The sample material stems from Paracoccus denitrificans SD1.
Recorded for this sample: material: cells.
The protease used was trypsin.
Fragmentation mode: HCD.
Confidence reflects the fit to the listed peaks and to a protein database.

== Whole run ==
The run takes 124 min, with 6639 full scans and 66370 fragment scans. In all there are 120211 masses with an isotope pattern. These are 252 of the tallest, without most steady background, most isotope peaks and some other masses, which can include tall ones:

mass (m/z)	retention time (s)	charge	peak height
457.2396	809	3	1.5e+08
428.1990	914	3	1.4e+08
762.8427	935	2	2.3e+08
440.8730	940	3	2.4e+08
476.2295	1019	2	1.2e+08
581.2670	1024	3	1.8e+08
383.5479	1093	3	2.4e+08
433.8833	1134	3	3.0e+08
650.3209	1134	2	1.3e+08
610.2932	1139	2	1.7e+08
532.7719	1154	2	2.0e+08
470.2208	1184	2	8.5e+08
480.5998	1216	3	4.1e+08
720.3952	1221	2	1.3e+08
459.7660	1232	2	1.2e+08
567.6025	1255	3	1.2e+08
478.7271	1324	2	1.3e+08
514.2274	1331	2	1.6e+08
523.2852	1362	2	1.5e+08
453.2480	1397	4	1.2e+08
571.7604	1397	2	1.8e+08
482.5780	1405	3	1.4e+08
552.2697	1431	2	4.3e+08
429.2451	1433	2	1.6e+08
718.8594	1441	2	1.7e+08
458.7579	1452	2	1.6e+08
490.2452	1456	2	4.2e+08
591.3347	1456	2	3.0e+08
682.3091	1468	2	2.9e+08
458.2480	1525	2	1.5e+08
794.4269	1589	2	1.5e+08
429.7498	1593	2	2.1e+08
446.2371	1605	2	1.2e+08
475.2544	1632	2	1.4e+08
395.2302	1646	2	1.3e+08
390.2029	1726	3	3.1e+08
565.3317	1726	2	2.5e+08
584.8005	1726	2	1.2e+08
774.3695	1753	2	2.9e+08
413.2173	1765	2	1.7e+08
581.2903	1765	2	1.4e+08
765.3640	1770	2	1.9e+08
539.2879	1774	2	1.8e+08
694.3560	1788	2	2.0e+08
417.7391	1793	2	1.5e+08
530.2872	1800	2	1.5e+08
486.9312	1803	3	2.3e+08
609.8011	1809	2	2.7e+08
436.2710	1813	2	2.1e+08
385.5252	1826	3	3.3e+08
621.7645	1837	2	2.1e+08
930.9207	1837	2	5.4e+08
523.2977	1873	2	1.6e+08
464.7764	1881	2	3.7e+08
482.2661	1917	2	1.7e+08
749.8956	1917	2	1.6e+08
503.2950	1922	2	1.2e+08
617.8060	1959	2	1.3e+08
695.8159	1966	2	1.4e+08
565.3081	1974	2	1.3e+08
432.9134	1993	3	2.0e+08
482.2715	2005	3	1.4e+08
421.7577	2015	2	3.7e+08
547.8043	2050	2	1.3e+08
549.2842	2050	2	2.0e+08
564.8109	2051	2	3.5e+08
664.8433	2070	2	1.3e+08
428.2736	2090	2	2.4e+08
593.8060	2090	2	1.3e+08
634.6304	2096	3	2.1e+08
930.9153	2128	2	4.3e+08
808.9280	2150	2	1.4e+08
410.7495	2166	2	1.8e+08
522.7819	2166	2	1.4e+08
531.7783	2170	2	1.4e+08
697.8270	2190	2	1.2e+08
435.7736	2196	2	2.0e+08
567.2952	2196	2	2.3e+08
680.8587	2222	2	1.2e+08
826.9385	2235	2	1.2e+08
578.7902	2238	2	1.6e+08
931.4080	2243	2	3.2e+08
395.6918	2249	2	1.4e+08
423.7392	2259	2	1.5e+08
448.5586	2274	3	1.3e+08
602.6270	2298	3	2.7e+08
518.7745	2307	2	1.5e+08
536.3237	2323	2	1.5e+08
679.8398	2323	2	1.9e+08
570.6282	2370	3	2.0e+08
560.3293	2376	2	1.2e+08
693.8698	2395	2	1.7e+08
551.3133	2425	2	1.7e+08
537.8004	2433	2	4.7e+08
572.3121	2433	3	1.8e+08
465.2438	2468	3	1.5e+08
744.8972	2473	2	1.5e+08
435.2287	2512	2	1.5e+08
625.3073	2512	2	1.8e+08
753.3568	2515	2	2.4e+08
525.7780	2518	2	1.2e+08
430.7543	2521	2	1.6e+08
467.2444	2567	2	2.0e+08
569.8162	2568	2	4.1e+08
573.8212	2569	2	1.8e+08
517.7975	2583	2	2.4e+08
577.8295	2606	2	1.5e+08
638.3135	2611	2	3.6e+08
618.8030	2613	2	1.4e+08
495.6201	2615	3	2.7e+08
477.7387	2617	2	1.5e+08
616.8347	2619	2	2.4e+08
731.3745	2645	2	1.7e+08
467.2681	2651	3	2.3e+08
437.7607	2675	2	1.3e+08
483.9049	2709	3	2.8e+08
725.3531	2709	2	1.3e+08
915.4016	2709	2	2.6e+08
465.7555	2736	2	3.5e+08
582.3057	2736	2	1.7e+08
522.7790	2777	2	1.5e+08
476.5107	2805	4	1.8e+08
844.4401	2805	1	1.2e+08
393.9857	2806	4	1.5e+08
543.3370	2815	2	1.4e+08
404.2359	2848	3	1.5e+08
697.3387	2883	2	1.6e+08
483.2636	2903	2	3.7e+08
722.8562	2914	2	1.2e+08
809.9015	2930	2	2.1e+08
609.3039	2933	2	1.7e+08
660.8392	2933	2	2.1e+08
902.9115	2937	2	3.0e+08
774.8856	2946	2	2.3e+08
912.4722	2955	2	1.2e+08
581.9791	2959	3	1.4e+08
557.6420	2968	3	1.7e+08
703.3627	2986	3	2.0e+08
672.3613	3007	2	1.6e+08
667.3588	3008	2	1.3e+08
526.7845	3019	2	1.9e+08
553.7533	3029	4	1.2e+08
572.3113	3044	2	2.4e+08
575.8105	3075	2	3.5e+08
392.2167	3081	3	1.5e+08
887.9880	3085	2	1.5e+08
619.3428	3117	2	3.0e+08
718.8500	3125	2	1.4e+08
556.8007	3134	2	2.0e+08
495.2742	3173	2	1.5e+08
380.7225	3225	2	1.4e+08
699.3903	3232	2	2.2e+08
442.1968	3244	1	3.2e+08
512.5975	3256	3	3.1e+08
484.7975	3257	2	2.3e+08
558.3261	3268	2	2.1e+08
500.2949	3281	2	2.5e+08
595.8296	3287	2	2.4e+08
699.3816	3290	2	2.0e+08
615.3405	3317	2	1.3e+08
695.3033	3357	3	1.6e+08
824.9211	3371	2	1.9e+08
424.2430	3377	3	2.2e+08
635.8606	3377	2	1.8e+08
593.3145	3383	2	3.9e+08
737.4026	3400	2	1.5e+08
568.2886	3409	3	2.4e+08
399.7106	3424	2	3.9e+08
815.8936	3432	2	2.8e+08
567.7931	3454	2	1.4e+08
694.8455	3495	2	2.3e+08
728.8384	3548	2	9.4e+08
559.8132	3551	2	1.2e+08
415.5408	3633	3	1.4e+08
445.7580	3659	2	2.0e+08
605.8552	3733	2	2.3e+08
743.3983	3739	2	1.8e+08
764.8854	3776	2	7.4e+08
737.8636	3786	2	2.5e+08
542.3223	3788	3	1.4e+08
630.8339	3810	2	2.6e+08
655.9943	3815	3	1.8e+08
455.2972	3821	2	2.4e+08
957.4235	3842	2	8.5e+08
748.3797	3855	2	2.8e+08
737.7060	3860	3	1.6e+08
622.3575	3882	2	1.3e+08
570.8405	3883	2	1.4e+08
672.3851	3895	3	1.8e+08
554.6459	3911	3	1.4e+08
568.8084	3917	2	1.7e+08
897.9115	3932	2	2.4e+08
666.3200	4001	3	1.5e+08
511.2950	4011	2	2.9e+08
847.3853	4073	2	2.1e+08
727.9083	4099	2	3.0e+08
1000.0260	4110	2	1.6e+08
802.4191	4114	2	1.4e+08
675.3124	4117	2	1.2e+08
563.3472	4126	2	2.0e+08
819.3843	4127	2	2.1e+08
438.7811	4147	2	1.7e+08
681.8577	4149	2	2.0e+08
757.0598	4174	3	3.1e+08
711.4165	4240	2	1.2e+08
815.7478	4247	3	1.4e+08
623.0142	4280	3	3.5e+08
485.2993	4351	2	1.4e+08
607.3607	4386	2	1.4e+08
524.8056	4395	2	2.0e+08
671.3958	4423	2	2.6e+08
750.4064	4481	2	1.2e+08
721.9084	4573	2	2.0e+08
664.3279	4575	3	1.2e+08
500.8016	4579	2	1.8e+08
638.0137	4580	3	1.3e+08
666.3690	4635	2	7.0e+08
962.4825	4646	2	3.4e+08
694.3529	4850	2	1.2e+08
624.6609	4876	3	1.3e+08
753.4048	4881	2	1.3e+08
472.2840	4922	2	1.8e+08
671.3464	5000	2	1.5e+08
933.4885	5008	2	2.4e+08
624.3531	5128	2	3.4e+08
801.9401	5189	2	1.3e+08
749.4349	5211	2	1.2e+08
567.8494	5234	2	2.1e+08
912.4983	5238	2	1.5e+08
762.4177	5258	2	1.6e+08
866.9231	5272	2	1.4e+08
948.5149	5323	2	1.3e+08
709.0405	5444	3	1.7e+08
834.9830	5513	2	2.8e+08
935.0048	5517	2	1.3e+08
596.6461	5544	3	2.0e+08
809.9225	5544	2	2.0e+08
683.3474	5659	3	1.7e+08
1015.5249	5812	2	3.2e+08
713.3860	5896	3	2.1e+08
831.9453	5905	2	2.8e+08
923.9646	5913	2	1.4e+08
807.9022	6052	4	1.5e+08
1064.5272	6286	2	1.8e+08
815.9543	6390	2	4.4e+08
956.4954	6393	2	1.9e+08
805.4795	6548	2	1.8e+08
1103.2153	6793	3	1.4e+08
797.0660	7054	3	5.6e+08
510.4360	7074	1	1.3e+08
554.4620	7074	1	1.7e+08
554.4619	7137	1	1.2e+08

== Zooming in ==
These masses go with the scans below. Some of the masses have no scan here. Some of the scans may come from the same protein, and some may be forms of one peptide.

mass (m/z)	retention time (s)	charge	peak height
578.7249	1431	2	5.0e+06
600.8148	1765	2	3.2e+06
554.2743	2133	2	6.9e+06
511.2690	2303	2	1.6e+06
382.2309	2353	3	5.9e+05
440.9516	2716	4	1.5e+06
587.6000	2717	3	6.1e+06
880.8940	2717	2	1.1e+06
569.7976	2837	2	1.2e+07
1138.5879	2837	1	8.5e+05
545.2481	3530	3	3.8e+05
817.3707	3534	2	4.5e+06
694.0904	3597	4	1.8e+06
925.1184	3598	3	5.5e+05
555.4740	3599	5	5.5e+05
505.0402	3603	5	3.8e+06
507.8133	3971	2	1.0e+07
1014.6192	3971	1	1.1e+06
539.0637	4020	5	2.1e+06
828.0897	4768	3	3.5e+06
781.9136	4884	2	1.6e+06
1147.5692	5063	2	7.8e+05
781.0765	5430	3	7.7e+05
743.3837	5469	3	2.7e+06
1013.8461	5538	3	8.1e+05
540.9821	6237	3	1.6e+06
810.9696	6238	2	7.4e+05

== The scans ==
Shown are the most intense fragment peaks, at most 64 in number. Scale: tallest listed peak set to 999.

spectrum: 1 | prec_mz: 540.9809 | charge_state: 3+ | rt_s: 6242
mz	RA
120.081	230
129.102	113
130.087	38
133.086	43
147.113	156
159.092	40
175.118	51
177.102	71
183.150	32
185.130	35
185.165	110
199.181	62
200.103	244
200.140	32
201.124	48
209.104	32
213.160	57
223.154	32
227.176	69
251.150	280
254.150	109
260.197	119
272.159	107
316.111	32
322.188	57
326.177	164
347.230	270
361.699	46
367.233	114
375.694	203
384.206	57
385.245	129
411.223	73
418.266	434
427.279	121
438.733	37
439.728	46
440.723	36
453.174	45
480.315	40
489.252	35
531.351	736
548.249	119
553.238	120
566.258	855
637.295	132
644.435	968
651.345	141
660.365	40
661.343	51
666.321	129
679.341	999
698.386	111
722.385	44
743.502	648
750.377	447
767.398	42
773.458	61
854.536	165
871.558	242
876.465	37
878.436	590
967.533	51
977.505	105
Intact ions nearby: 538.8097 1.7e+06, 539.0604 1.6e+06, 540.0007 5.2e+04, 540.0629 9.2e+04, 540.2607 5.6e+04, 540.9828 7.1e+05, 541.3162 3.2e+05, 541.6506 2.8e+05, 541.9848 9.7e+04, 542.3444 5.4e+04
Peptide call: IHAEDIAQVLLASIK [99%]
Interpreted peaks:
ion	m/z
y1-H2O+	129.102
y1-NH3+	130.087
y1+	147.113
internal IA	185.130
internal VL-CO	185.165
internal LL-CO	199.181
internal AQ	200.103
y4-NH3++	201.124
internal HA	209.104
internal VL	213.160
a2+	223.154
internal LL	227.176
b2+	251.150
internal LAS-H2O	254.150
y2+	260.197
internal LAS	272.159
b3+	322.188
y3+	347.230
b7++	375.694
internal LLAS	385.245
y4+	418.266
y8-H2O++	427.279
internal HAED	453.174
b9++	489.252
y5+	531.351
b5-H2O+	548.249
b5+	566.258
y6+	644.435
a6+	651.345
b6+	679.341
a7+	722.385
y7+	743.502
b7+	750.377
y8-NH3+	854.536
y8+	871.558
b8+	878.436
b9+	977.505

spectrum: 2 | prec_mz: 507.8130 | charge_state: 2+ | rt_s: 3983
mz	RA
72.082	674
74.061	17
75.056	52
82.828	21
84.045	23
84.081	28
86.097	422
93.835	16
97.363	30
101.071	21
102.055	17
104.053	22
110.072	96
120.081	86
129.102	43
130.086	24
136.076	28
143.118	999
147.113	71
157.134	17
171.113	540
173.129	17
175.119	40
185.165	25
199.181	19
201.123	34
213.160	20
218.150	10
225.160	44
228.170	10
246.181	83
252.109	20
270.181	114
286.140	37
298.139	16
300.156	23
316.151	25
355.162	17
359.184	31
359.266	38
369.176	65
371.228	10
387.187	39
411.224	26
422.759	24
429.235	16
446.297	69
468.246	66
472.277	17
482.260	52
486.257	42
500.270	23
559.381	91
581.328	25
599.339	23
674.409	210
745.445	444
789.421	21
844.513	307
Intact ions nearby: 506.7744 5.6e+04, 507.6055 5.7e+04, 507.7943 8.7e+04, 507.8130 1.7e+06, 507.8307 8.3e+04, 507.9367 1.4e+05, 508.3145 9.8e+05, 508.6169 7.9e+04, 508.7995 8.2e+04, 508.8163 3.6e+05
Peptide call: GIVADLSIVK [99%]
Interpreted peaks:
ion	m/z
imm V	72.082
imm K-NH3	84.081
imm L/I	86.097
y1-H2O+	129.102
y1-NH3+	130.086
a2+	143.118
y1+	147.113
b2+	171.113
internal LS-CO	173.129
internal IV-CO	185.165
internal LS	201.123
internal IV	213.160
y2-H2O+	228.170
y2+	246.181
b3+	270.181
internal VAD	286.140
internal DLS-H2O	298.139
internal ADL	300.156
internal DLS	316.151
y3+	359.266
internal ADLS	387.187
y8++	422.759
internal DLSI	429.235
y4+	446.297
y5+	559.381
y6+	674.409
y7+	745.445
y8+	844.513

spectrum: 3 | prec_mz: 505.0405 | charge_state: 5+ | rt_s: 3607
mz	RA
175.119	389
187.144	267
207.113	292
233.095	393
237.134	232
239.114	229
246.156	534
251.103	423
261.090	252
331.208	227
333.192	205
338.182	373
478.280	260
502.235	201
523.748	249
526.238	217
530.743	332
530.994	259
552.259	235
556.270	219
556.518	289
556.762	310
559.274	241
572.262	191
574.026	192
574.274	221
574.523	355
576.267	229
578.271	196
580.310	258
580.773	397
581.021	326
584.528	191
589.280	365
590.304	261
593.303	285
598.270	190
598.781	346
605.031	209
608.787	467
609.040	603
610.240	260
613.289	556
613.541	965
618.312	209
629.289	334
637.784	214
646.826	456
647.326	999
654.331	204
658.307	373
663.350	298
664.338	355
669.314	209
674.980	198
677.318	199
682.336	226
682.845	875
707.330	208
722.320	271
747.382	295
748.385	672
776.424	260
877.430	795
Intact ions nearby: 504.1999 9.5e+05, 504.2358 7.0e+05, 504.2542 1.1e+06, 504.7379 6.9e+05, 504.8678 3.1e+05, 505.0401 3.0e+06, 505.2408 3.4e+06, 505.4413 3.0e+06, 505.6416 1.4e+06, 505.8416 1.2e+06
Peptide call: not identified

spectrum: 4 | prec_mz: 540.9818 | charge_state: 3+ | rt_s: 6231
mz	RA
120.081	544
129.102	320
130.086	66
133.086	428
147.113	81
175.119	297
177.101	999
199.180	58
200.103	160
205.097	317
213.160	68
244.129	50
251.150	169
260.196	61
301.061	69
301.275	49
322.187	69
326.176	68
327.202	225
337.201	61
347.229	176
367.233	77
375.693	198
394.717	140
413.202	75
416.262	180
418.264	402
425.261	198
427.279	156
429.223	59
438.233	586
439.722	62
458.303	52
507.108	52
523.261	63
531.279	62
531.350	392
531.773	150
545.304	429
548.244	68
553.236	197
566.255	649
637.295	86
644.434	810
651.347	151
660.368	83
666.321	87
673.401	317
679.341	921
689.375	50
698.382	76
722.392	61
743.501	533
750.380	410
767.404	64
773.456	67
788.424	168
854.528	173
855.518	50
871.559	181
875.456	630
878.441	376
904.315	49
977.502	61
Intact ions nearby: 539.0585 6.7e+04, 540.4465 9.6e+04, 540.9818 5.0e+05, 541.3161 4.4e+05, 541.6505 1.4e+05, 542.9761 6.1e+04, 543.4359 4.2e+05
Same precursor as scan 1 and at about the same time. Recurring here: that scan's y1+, y2+, y3+, y4+, y5+, y6+, y7+ and y8+.
Peptide call: IHAEDIAQVLLASIK [99%]
Interpreted peaks:
ion	m/z
y1-H2O+	129.102
y1-NH3+	130.086
y1+	147.113
internal AQ	200.103
internal VL	213.160
b2+	251.150
y2+	260.196
b3+	322.187
y3+	347.229
b7++	375.693
y4+	418.264
y8-H2O++	427.279
b8++	439.722
y5+	531.350
b5-H2O+	548.244
b5+	566.255
y6+	644.434
a6+	651.347
b6+	679.341
y7+	743.501
b7+	750.380
y8-NH3+	854.528
y8+	871.559
b8+	878.441
b9+	977.502

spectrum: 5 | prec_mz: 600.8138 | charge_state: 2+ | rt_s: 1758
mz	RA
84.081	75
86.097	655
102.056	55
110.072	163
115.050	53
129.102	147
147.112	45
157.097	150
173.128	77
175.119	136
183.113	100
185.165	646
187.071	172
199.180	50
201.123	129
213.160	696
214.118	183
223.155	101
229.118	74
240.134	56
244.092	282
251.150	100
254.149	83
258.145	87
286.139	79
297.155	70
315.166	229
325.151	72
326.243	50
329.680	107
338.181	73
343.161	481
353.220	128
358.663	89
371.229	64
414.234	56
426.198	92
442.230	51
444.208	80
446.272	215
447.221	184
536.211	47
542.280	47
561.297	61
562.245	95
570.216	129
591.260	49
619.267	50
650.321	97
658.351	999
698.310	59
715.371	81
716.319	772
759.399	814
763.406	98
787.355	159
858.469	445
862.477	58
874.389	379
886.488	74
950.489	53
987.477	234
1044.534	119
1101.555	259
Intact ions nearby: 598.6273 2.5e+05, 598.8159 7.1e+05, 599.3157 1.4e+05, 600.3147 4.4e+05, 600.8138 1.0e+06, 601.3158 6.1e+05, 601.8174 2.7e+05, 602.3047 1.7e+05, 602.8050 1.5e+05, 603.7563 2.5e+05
Peptide call: VGGEVTPDTLGR [99%]
Interpreted peaks:
ion	m/z
imm L/I	86.097
imm E	102.056
internal GG	115.050
a2+	129.102
b2+	157.097
internal VT-CO	173.128
y1+	175.119
internal VT-H2O	183.113
internal GE	187.071
internal VT	201.123
b3+	214.118
internal EV	229.118
internal GGE	244.092
internal GEV	286.139
a4+	315.166
b4-H2O+	325.151
y6++	329.680
b4+	343.161
a5+	414.234
b5+	442.230
y4+	446.272
y11-H2O++	542.280
y5+	561.297
y6+	658.351
y7+	759.399
y8+	858.469
y10+	1044.534
y11+	1101.555
Further peaks fit a co-eluting peptide: VLISAPGDNADK, 2+, precursor 600.31. Ions: y1+ 147.112, b2+ 213.160, b3+ 326.243, y4+ 447.221, y5+ 562.245, y6+ 619.267, y7+ 716.319, y8+ 787.355, y9+ 874.389, y10+ 987.477

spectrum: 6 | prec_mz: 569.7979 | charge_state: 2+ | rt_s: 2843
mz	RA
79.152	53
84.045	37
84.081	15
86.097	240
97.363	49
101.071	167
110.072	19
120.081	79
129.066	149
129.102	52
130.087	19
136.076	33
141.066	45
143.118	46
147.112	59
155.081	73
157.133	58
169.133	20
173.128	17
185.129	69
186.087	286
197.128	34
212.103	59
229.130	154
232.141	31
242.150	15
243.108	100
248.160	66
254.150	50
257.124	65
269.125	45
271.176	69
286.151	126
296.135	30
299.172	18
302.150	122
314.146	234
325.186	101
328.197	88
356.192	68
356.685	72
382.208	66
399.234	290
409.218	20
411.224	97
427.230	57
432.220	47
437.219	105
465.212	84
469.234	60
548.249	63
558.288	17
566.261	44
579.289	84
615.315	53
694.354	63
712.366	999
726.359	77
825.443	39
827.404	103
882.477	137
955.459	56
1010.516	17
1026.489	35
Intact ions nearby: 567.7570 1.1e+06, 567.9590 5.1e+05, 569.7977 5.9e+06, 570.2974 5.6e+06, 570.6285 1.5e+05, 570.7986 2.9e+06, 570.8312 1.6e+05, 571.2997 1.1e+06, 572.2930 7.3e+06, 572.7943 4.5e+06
Peptide call: AGGAGIPGFYTK [99%]
Interpreted peaks:
ion	m/z
imm K-NH3	84.081
imm L/I	86.097
a2+	101.071
imm F	120.081
b2+	129.066
y1-H2O+	129.102
y1-NH3+	130.087
imm Y	136.076
y1+	147.112
internal PG	155.081
b3+	186.087
a4+	229.130
internal AGI	242.150
internal GGAG	243.108
y2+	248.160
b4+	257.124
a5+	286.151
b5-H2O+	296.135
internal GAGI	299.172
internal PGF	302.150
b5+	314.146
internal GIPG	325.186
y6++	356.685
a6+	399.234
b6-H2O+	409.218
y3+	411.224
b6+	427.230
internal PGFY	465.212
y4+	558.288
internal PGFYT	566.261
y5+	615.315
y6-H2O+	694.354
y6+	712.366
y7+	825.443
y8+	882.477
y10+	1010.516
Further peaks fit a co-eluting peptide: LAQTFFAEGR, 2+, precursor 570.30. Ions: b2+ 185.129, y2+ 232.141, y4+ 432.220, y5+ 579.289, y6+ 726.359, y7+ 827.404, y8+ 955.459

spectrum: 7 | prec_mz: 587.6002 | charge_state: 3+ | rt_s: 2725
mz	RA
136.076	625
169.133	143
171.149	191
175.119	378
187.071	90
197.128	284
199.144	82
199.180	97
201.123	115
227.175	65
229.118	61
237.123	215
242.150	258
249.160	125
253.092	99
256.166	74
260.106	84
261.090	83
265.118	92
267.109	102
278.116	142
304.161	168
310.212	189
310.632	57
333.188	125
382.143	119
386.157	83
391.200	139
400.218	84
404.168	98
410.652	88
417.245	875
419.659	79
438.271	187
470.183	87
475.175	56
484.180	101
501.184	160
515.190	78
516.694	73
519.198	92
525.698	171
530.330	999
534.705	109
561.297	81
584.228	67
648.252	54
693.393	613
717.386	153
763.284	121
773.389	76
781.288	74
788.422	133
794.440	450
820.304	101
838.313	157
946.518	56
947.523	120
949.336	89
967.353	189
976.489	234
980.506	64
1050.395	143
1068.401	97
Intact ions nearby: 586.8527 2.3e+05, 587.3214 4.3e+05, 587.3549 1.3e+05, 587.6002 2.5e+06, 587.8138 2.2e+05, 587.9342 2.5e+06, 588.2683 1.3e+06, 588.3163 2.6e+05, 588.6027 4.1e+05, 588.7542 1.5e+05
Peptide call: EHHDFDGETYILER [99%]
Interpreted peaks:
ion	m/z
imm Y	136.076
y1+	175.119
internal GE	187.071
internal IL-CO	199.180
internal IL	227.175
internal TY-CO	237.123
internal HD	253.092
internal TY	265.118
b2+	267.109
y2+	304.161
b6-H2O++	382.143
b3-H2O+	386.157
y3-NH3+	400.218
b3+	404.168
b7-H2O++	410.652
y3+	417.245
b7++	419.659
b8-H2O++	475.175
b8++	484.180
b4-H2O+	501.184
internal HDFD	515.190
b4+	519.198
b9-H2O++	525.698
y4+	530.330
b9++	534.705
b5-H2O+	648.252
y5+	693.393
b6-H2O+	763.284
b6+	781.288
y6+	794.440
b7-H2O+	820.304
b7+	838.313
b8-H2O+	949.336
b8+	967.353
y8+	980.506
b9-H2O+	1050.395
b9+	1068.401
Further peaks fit a co-eluting peptide: VVGMAGVLDSAR, 2+, precursor 587.82. Ions: b2+ 199.144, b3+ 256.166, y3+ 333.188, y5+ 561.297, y7+ 717.386, y8+ 788.422, y10+ 976.489

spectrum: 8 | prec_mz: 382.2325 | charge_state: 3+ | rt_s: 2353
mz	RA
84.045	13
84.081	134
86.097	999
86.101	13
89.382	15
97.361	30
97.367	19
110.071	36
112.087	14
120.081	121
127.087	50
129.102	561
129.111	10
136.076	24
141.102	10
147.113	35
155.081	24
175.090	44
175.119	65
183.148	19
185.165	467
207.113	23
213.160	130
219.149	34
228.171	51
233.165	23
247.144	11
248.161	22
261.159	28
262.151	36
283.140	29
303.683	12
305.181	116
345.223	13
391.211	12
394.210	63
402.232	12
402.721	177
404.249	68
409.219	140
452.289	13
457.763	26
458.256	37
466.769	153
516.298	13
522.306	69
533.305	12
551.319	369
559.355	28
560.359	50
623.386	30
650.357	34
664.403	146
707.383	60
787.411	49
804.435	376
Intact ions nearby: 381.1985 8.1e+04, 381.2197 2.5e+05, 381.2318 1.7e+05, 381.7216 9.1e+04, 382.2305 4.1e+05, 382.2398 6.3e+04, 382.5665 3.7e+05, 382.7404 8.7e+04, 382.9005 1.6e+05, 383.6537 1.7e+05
Peptide call: IVKPGQIFSR [99%]
Interpreted peaks:
ion	m/z
imm Q-NH3	84.045
imm K-NH3	84.081
imm L/I	86.097
imm R-NH3	112.087
imm F	120.081
internal PG-CO	127.087
internal PG	155.081
y1+	175.119
a2+	185.165
b2+	213.160
internal VK	228.171
internal IF-CO	233.165
internal IF	261.159
y2+	262.151
internal PGQ	283.140
b6-NH3++	303.683
y3-H2O+	391.211
y7-NH3++	394.210
y7++	402.721
y3+	409.219
y8-H2O++	457.763
y8-NH3++	458.256
y8++	466.769
y9++	516.298
y4+	522.306
b6+	623.386
y5+	650.357
y6+	707.383
y7-NH3+	787.411
y7+	804.435

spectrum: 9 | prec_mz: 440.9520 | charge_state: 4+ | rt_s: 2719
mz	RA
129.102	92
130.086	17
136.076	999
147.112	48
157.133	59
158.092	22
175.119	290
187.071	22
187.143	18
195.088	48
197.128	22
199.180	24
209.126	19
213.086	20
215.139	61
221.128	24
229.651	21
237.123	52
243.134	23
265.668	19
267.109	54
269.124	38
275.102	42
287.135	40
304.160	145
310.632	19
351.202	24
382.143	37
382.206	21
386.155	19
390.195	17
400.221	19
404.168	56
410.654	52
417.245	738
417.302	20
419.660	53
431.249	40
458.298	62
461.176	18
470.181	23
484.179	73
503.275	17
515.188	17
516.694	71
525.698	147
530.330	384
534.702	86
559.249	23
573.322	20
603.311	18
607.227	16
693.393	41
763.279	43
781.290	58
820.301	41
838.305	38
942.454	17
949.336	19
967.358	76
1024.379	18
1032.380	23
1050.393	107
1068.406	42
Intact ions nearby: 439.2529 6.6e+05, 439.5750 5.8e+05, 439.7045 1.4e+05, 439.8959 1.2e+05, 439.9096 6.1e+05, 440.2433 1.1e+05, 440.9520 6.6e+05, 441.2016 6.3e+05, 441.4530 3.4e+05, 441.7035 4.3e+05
Same neutral mass as scan 7, in a different charge state and at about the same time. Recurring here: scan 7's b8++, b9+, b9++, y1+, y2+, y3+, y4+ and y5+.
Peptide call: EHHDFDGETYILER [99%]
Interpreted peaks:
ion	m/z
imm Y	136.076
y1-NH3+	158.092
y1+	175.119
internal GE	187.071
y3++	209.126
internal LE-CO	215.139
internal LE	243.134
y4++	265.668
b2+	267.109
y2-NH3+	287.135
y2+	304.160
b6-H2O++	382.143
b3-H2O+	386.155
y3-NH3+	400.221
b3+	404.168
b7-H2O++	410.654
y3+	417.245
b7++	419.660
b8++	484.179
internal HDFD	515.188
b9-H2O++	525.698
y4+	530.330
b9++	534.702
b10-H2O++	607.227
y5+	693.393
b6-H2O+	763.279
b6+	781.290
b7-H2O+	820.301
b7+	838.305
b8-H2O+	949.336
b8+	967.358
b9-H2O+	1050.393
b9+	1068.406

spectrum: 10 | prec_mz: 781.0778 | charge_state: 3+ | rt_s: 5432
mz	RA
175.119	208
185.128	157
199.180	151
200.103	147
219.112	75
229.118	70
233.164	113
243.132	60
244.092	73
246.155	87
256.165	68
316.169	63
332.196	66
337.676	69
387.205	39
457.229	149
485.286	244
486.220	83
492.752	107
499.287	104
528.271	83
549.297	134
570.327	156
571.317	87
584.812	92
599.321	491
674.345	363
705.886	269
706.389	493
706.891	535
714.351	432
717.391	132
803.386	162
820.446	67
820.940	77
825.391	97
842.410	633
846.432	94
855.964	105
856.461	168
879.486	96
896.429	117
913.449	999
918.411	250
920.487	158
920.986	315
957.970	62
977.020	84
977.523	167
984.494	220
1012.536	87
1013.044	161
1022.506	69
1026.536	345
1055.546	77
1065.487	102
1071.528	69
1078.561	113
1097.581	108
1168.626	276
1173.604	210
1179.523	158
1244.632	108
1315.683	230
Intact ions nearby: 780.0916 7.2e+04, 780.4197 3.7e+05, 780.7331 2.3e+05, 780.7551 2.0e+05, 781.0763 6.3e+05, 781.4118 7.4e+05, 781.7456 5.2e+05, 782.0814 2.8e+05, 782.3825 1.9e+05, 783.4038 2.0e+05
Peptide call: AALDDIKEQIAFIAQDNPAAAR [99%]
Interpreted peaks:
ion	m/z
y1+	175.119
internal AL	185.128
internal AQ	200.103
internal AF	219.112
internal LD	229.118
internal QD	244.092
y2+	246.155
b3+	256.165
internal IAF	332.196
y9++	457.229
y5+	485.286
b5+	486.220
b9++	492.752
internal IKEQ	499.287
b10++	549.297
b11++	584.812
y6+	599.321
b13-H2O++	705.886
b13-NH3++	706.389
b13-NH3++ M+1	706.891
y7+	714.351
y8-NH3+	825.391
y8+	842.410
y9-NH3+	896.429
y9+	913.449
y18-H2O++	977.020
y18-NH3++	977.523
b9+	984.494
y10+	1026.536
b10+	1097.581
b11+	1168.626
y11+	1173.604
y12+	1244.632
b12+	1315.683

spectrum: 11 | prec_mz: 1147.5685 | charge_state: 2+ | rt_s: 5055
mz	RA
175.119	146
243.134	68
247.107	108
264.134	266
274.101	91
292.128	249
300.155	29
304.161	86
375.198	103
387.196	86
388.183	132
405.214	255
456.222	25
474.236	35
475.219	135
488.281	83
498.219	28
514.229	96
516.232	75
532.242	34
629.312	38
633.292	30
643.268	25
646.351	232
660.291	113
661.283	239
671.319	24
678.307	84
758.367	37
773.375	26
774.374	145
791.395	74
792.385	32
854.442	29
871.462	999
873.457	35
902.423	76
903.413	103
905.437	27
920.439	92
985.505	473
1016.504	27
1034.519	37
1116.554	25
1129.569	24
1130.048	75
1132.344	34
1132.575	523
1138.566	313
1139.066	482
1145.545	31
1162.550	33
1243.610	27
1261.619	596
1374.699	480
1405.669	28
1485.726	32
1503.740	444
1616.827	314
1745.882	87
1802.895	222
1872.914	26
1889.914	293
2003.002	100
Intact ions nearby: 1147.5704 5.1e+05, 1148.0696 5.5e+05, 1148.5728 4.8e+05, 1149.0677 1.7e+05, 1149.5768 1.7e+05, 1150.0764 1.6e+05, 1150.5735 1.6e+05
Peptide call: QYLSGELELEFNPQGTLAER [99%]
Interpreted peaks:
ion	m/z
y1+	175.119
internal EL	243.134
a2+	264.134
internal SGE	274.101
b2+	292.128
internal GEL	300.155
y2+	304.161
y3+	375.198
b3-NH3+	388.183
b3+	405.214
b4-H2O+	474.236
b4-NH3+	475.219
y4+	488.281
b5-NH3+	532.242
y6+	646.351
b6-H2O+	660.291
b6-NH3+	661.283
b6+	678.307
b7-H2O+	773.375
b7-NH3+	774.374
b7+	791.395
y8-NH3+	854.442
y8+	871.462
b8-H2O+	902.423
b8-NH3+	903.413
b8+	920.439
y9+	985.505
y10+	1132.575
precursor-H2O++	1138.566
precursor-NH3++	1139.066
b10-NH3+	1145.545
b10+	1162.550
y11-H2O+	1243.610
y11+	1261.619
y12+	1374.699
b12-H2O+	1405.669
y13-H2O+	1485.726
y13+	1503.740
y14+	1616.827
y15+	1745.882
y16+	1802.895
y17-NH3+	1872.914
y17+	1889.914
y18+	2003.002

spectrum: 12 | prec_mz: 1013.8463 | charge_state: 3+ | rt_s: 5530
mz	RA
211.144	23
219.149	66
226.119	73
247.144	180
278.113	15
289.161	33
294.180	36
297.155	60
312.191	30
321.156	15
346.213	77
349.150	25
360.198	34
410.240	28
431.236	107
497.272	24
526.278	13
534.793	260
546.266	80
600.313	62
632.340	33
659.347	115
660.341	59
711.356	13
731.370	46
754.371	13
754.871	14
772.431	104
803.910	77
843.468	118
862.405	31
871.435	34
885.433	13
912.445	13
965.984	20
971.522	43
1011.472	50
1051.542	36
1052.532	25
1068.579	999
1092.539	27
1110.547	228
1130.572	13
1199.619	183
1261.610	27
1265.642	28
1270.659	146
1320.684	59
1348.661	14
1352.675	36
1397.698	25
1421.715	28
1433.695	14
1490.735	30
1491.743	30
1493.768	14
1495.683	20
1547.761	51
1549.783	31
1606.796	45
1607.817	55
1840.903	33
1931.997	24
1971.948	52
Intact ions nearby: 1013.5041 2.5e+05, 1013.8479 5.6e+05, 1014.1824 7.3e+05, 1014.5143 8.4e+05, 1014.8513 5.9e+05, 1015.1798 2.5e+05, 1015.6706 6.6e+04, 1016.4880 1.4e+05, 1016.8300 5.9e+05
Peptide call: VFVYDSGDKVPLTAGGYAMPQAIIDAAGGR [99%]
Interpreted peaks:
ion	m/z
internal PL	211.144
a2+	219.149
internal PQ	226.119
b2+	247.144
internal GGY	278.113
y3+	289.161
internal PLT-H2O	294.180
internal PQA	297.155
internal PLT	312.191
b3+	346.213
internal AGGY	349.150
y4+	360.198
internal PQAI	410.240
y5+	431.236
internal PLTAGG	497.272
y11-NH3++	526.278
y11++	534.793
y6+	546.266
y12++	600.313
y7+	659.347
y8+	772.431
b16++	803.910
y9+	843.468
b17++	885.433
b18-NH3++	912.445
y10+	971.522
b9+	1011.472
y11-NH3+	1051.542
y11+	1068.579
b10-H2O+	1092.539
b10+	1110.547
y12+	1199.619
y13+	1270.659
b12+	1320.684
b13+	1421.715
y15+	1490.735
y15+ M+1	1491.743
y16+	1547.761
b15+	1549.783
b16+	1606.796
b18+	1840.903
b19+	1971.948

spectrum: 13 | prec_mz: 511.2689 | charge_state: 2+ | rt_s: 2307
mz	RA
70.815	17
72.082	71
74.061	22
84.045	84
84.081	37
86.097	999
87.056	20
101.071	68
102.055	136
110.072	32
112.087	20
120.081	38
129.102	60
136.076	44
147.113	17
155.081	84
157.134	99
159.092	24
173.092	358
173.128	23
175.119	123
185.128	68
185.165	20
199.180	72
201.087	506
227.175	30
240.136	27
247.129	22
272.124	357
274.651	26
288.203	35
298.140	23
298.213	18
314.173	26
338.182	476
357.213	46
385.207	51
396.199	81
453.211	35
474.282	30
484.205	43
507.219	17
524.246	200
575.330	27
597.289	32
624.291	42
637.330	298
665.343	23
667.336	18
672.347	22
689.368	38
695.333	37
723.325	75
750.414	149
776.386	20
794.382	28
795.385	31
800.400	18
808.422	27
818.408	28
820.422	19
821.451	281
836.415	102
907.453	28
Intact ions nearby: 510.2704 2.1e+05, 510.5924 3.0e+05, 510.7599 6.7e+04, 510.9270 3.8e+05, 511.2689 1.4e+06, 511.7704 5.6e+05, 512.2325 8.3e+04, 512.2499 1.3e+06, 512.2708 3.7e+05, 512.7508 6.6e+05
Peptide call: AEALIADYR [99%]
Interpreted peaks:
ion	m/z
imm E-H2O	84.045
imm L/I	86.097
imm E	102.055
imm R-NH3	112.087
imm Y	136.076
internal AL-CO	157.134
a2+	173.092
y1+	175.119
internal AL	185.128
internal LI-CO	199.180
b2+	201.087
internal LI	227.175
b3+	272.124
internal ALI	298.213
internal EAL	314.173
y2+	338.182
a4+	357.213
b4+	385.207
y3+	453.211
y4-NH3+	507.219
y4+	524.246
y5+	637.330
y6+	750.414
y7+	821.451

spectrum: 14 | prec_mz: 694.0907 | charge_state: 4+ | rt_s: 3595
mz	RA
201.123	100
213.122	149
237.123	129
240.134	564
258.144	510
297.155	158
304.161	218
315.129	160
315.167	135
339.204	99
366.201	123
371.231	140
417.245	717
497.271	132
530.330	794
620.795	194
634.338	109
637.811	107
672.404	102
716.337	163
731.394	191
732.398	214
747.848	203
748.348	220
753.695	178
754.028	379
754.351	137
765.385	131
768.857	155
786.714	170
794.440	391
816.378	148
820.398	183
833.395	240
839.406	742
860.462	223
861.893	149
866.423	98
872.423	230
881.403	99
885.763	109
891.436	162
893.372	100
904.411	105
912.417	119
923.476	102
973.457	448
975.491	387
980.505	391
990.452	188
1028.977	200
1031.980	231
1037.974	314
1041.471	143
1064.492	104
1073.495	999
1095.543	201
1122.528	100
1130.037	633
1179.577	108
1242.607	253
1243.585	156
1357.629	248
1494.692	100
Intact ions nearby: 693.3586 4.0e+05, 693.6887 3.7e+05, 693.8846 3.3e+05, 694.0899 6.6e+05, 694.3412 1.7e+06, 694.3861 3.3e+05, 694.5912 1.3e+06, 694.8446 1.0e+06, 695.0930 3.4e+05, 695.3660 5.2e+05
Against scan 9, this peptide measures about 1012.55 Da heavier. Shared peaks include scan 9's y2+, y3+ and y4+. Shifted by that mass, divided by the ion's charge: scan 9's b8++ to 990.452 (b19++ here).
Peptide call: TGVGTVIAEGKEHHDFDGETYILER [99%]
Interpreted peaks:
ion	m/z
internal TV	201.123
b3-H2O+	240.134
b3+	258.144
b4-H2O+	297.155
y2+	304.161
b4+	315.167
internal GTVI	371.231
y3+	417.245
b6-H2O+	497.271
y4+	530.330
y12++	747.848
y12++ M+1	748.348
y19+++	753.695
y19+++ M+1	754.028
y20+++	786.714
y6+	794.440
y13++	816.378
y21+++	820.398
y22+++	839.406
y23+++	872.423
y24+++	891.436
y7+	923.476
y16++	973.457
y8+	980.505
b19++	990.452
y17-H2O++	1028.977
b20-H2O++	1031.980
y17++	1037.974
y18-H2O++	1064.492
y18++	1073.495
y9+	1095.543
y19++	1130.037
y20++	1179.577
y10+	1242.607
y11+	1357.629
y12+	1494.692

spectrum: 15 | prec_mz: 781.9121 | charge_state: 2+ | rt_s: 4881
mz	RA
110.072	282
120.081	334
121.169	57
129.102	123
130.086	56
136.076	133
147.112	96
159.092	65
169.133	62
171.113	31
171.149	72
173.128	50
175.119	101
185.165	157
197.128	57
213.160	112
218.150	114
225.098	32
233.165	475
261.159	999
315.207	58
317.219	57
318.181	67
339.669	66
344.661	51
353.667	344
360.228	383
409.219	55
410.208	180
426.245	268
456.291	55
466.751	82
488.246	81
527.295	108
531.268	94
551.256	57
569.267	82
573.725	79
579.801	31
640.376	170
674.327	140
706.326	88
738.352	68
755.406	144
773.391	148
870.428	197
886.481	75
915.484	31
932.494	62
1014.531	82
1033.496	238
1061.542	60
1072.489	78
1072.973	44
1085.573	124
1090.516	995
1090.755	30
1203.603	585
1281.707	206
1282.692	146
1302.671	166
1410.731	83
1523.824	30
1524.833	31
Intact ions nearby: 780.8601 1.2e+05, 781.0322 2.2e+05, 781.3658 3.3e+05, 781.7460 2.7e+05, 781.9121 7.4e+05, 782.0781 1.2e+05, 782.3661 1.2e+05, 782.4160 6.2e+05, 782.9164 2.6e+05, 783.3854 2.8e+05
Peptide call: FLVLGYDDLTPGPR [99%]
Interpreted peaks:
ion	m/z
imm F	120.081
imm Y	136.076
internal LG	171.113
y1+	175.119
internal LV-CO	185.165
internal LV	213.160
a2+	233.165
b2+	261.159
b3+	360.228
y4-NH3+	409.219
y4+	426.245
y5+	527.295
y6+	640.376
y7+	755.406
y8+	870.428
y9+	1033.496
y10+	1090.516
y11+	1203.603
y12+	1302.671

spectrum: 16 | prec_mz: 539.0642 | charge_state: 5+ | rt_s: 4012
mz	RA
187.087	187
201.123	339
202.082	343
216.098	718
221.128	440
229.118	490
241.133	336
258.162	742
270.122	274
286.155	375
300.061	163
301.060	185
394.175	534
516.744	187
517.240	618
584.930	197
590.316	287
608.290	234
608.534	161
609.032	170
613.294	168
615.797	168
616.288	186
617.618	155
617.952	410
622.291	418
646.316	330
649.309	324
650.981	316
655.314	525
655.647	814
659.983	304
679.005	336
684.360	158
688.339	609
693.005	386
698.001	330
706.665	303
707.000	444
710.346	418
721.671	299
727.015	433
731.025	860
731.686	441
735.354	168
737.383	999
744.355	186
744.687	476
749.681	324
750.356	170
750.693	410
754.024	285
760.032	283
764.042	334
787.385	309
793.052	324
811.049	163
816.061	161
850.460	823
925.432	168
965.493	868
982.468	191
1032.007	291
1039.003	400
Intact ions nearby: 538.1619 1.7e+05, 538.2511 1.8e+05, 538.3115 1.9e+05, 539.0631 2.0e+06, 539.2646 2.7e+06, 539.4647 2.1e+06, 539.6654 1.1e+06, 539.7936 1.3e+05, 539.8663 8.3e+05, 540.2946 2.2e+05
Peptide call: unknown

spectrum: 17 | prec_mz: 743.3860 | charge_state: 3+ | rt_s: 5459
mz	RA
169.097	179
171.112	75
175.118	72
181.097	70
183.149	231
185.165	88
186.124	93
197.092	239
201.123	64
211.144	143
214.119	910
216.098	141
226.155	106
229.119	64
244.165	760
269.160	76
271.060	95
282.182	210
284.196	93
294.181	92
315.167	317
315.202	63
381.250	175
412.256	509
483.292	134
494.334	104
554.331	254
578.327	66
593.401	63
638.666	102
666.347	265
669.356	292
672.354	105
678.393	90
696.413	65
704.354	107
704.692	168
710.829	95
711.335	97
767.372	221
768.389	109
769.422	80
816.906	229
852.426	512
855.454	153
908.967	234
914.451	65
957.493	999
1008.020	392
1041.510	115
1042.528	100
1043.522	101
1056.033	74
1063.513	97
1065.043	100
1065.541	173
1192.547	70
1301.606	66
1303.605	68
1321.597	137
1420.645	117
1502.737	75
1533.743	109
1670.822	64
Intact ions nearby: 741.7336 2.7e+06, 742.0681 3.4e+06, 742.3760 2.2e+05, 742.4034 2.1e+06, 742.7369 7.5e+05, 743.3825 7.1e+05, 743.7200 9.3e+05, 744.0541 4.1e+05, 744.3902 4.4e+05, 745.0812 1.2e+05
Peptide call: not identified

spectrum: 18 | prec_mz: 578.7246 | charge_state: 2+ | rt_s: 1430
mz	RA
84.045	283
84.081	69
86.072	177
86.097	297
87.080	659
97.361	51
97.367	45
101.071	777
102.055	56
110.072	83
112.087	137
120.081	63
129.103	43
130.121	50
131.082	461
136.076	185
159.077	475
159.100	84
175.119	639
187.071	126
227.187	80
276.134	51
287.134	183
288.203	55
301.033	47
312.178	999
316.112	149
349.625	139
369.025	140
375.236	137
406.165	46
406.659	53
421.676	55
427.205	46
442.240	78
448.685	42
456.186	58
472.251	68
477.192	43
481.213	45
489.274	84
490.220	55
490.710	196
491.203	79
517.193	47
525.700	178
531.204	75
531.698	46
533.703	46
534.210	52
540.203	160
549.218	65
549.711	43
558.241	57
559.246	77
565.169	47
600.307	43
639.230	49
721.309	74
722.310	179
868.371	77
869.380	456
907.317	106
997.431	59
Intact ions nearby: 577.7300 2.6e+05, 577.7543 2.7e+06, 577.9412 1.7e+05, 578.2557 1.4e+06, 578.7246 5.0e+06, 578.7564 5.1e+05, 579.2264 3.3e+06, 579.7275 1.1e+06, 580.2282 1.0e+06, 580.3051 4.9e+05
Peptide call: not identified

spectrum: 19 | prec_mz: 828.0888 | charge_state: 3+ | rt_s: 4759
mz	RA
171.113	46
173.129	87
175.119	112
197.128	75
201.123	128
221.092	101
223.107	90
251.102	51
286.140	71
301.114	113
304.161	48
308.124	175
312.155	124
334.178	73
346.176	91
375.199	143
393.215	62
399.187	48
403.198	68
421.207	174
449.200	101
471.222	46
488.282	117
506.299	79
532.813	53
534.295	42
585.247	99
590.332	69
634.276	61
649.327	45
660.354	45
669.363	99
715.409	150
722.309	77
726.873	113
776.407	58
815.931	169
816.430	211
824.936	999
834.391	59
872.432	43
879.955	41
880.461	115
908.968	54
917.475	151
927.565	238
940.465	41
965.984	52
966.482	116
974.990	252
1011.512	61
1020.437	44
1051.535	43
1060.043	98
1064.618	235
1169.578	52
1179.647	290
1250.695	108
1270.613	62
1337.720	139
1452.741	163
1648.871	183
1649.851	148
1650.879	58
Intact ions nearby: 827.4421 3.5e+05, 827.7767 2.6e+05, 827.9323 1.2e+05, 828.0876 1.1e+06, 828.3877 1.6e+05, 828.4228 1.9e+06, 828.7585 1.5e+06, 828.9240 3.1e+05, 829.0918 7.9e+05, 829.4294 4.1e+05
Peptide call: no reliable match

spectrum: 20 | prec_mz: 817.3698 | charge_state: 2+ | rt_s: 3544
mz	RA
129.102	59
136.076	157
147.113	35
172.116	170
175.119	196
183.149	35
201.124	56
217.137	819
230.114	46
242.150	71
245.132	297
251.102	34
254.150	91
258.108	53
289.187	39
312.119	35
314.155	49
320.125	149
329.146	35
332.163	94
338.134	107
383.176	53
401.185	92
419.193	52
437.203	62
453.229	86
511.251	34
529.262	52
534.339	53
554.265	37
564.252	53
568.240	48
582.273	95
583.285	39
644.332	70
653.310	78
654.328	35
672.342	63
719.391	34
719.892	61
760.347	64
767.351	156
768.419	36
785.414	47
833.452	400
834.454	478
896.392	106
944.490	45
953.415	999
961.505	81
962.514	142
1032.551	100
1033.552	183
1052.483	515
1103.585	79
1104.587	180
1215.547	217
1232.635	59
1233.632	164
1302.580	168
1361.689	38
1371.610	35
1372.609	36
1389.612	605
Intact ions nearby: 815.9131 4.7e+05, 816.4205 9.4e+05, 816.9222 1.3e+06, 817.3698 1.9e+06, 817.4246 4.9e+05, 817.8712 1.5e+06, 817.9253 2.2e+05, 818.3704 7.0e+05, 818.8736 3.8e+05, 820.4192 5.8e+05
Peptide call: MISSYVGENAEFMR [99%]
Interpreted peaks:
ion	m/z
imm Y	136.076
y1+	175.119
internal IS	201.124
a2+	217.137
b2+	245.132
internal SY	251.102
b3-H2O+	314.155
internal SSY-H2O	320.125
b3+	332.163
internal SSY	338.134
b4-H2O+	401.185
b4+	419.193
internal SSYV	437.203
y3+	453.229
b5-H2O+	564.252
y4+	582.273
y5+	653.310
y6+	767.351
y7+	896.392
y8+	953.415
y10+	1215.547
y11+	1302.580
y12-H2O+	1371.610
y12-H2O+ M+1	1372.609
y12+	1389.612
Further peaks fit a co-eluting peptide: ASLQEAAQPSDFIVR, 2+, precursor 816.42. Ions: b5+ 529.262, y4+ 534.339, y7+ 833.452, y8+ 961.505, y9+ 1032.551, y10+ 1103.585, y11+ 1232.635

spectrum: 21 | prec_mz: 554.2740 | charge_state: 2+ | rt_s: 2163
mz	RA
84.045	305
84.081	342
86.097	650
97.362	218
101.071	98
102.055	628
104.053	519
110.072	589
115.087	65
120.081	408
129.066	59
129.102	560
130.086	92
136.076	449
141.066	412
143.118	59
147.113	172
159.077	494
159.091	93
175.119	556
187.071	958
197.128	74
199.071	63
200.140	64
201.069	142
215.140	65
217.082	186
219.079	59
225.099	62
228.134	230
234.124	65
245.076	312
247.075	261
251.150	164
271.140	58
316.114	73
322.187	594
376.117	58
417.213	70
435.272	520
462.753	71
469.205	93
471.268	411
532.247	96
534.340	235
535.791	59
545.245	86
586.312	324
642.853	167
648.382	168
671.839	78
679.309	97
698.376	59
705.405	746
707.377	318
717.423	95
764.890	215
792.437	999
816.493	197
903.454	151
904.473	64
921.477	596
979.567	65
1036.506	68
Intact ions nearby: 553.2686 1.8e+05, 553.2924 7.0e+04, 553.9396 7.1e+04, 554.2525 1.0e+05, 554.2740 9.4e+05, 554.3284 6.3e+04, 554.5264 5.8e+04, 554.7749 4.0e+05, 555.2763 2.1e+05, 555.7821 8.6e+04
Peptide call: ADESGNVIFR [99%]
Interpreted peaks:
ion	m/z
imm E-H2O	84.045
imm L/I	86.097
imm E	102.055
imm F	120.081
a2+	159.077
y1+	175.119
b2+	187.071
internal ES-H2O	199.071
internal ES	217.082
internal DE	245.076
internal GNV	271.140
b3+	316.114
y2+	322.187
y3+	435.272
y4+	534.340
y5+	648.382
y6+	705.405
y7+	792.437
y8+	921.477
y9+	1036.506

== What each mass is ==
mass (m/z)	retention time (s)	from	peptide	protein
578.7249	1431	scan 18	no label	-
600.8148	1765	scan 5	VGGEVTPDTLGR	Periplasmic binding protein (A1BBJ6)
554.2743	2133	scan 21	ADESGNVIFR	3-oxoacid CoA-transferase, A subunit (A1BB50)
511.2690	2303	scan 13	AEALIADYR	Periplasmic binding protein (A1BBJ6)
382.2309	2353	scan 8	IVKPGQIFSR	NAD-dependent epimerase/dehydratase (A1AZ22)
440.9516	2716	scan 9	EHHDFDGETYILER	3-oxoacid CoA-transferase, A subunit (A1BB50)
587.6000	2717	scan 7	EHHDFDGETYILER	3-oxoacid CoA-transferase, A subunit (A1BB50)
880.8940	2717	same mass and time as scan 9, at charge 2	EHHDFDGETYILER	3-oxoacid CoA-transferase, A subunit (A1BB50)
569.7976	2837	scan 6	AGGAGIPGFYTK	3-oxoacid CoA-transferase, A subunit (A1BB50)
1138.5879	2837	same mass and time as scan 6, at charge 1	AGGAGIPGFYTK	3-oxoacid CoA-transferase, A subunit (A1BB50)
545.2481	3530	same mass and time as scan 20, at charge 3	MISSYVGENAEFMR	3-oxoacid CoA-transferase, A subunit (A1BB50)
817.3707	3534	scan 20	MISSYVGENAEFMR	3-oxoacid CoA-transferase, A subunit (A1BB50)
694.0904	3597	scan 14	TGVGTVIAEGKEHHDFDGETYILER	3-oxoacid CoA-transferase, A subunit (A1BB50)
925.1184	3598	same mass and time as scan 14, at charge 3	TGVGTVIAEGKEHHDFDGETYILER	3-oxoacid CoA-transferase, A subunit (A1BB50)
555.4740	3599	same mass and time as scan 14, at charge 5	TGVGTVIAEGKEHHDFDGETYILER	3-oxoacid CoA-transferase, A subunit (A1BB50)
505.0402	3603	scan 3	no label	-
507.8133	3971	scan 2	GIVADLSIVK	3-oxoacid CoA-transferase, A subunit (A1BB50)
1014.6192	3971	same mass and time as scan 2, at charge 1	GIVADLSIVK	3-oxoacid CoA-transferase, A subunit (A1BB50)
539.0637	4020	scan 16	no label	-
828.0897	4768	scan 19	no label	-
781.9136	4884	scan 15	FLVLGYDDLTPGPR	Periplasmic binding protein (A1BBJ6)
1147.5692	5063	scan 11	QYLSGELELEFNPQGTLAER	3-oxoacid CoA-transferase, A subunit (A1BB50)
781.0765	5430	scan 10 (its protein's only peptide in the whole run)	AALDDIKEQIAFIAQDNPAAAR	Plasmid stabilization system (A1AYB7) (rests on one peptide)
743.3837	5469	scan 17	no label	-
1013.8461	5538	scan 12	VFVYDSGDKVPLTAGGYAMPQAIIDAAGGR	Periplasmic binding protein (A1BBJ6)
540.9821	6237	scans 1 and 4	IHAEDIAQVLLASIK	NAD-dependent epimerase/dehydratase (A1AZ22)
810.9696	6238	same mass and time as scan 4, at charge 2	IHAEDIAQVLLASIK	NAD-dependent epimerase/dehydratase (A1AZ22)

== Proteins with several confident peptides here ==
- Scans 1, 4 and 8: 2 peptides of NAD-dependent epimerase/dehydratase (Pden_0402, A1AZ22). These scans cover residues 172-196 of its 287 residues.
- Scans 2, 6, 7, 9, 11, 14, 20 and 21: 7 peptides of 3-oxoacid CoA-transferase, A subunit (Pden_4683, A1BB50). These scans cover residues 77-110, 113-159 and 163-172 of its 245 residues.
- Scans 5, 12, 13 and 15: 4 peptides of Periplasmic binding protein (Pden_4829, A1BBJ6). These scans cover residues 119-130, 173-181, 200-229 and 289-302 of its 317 residues.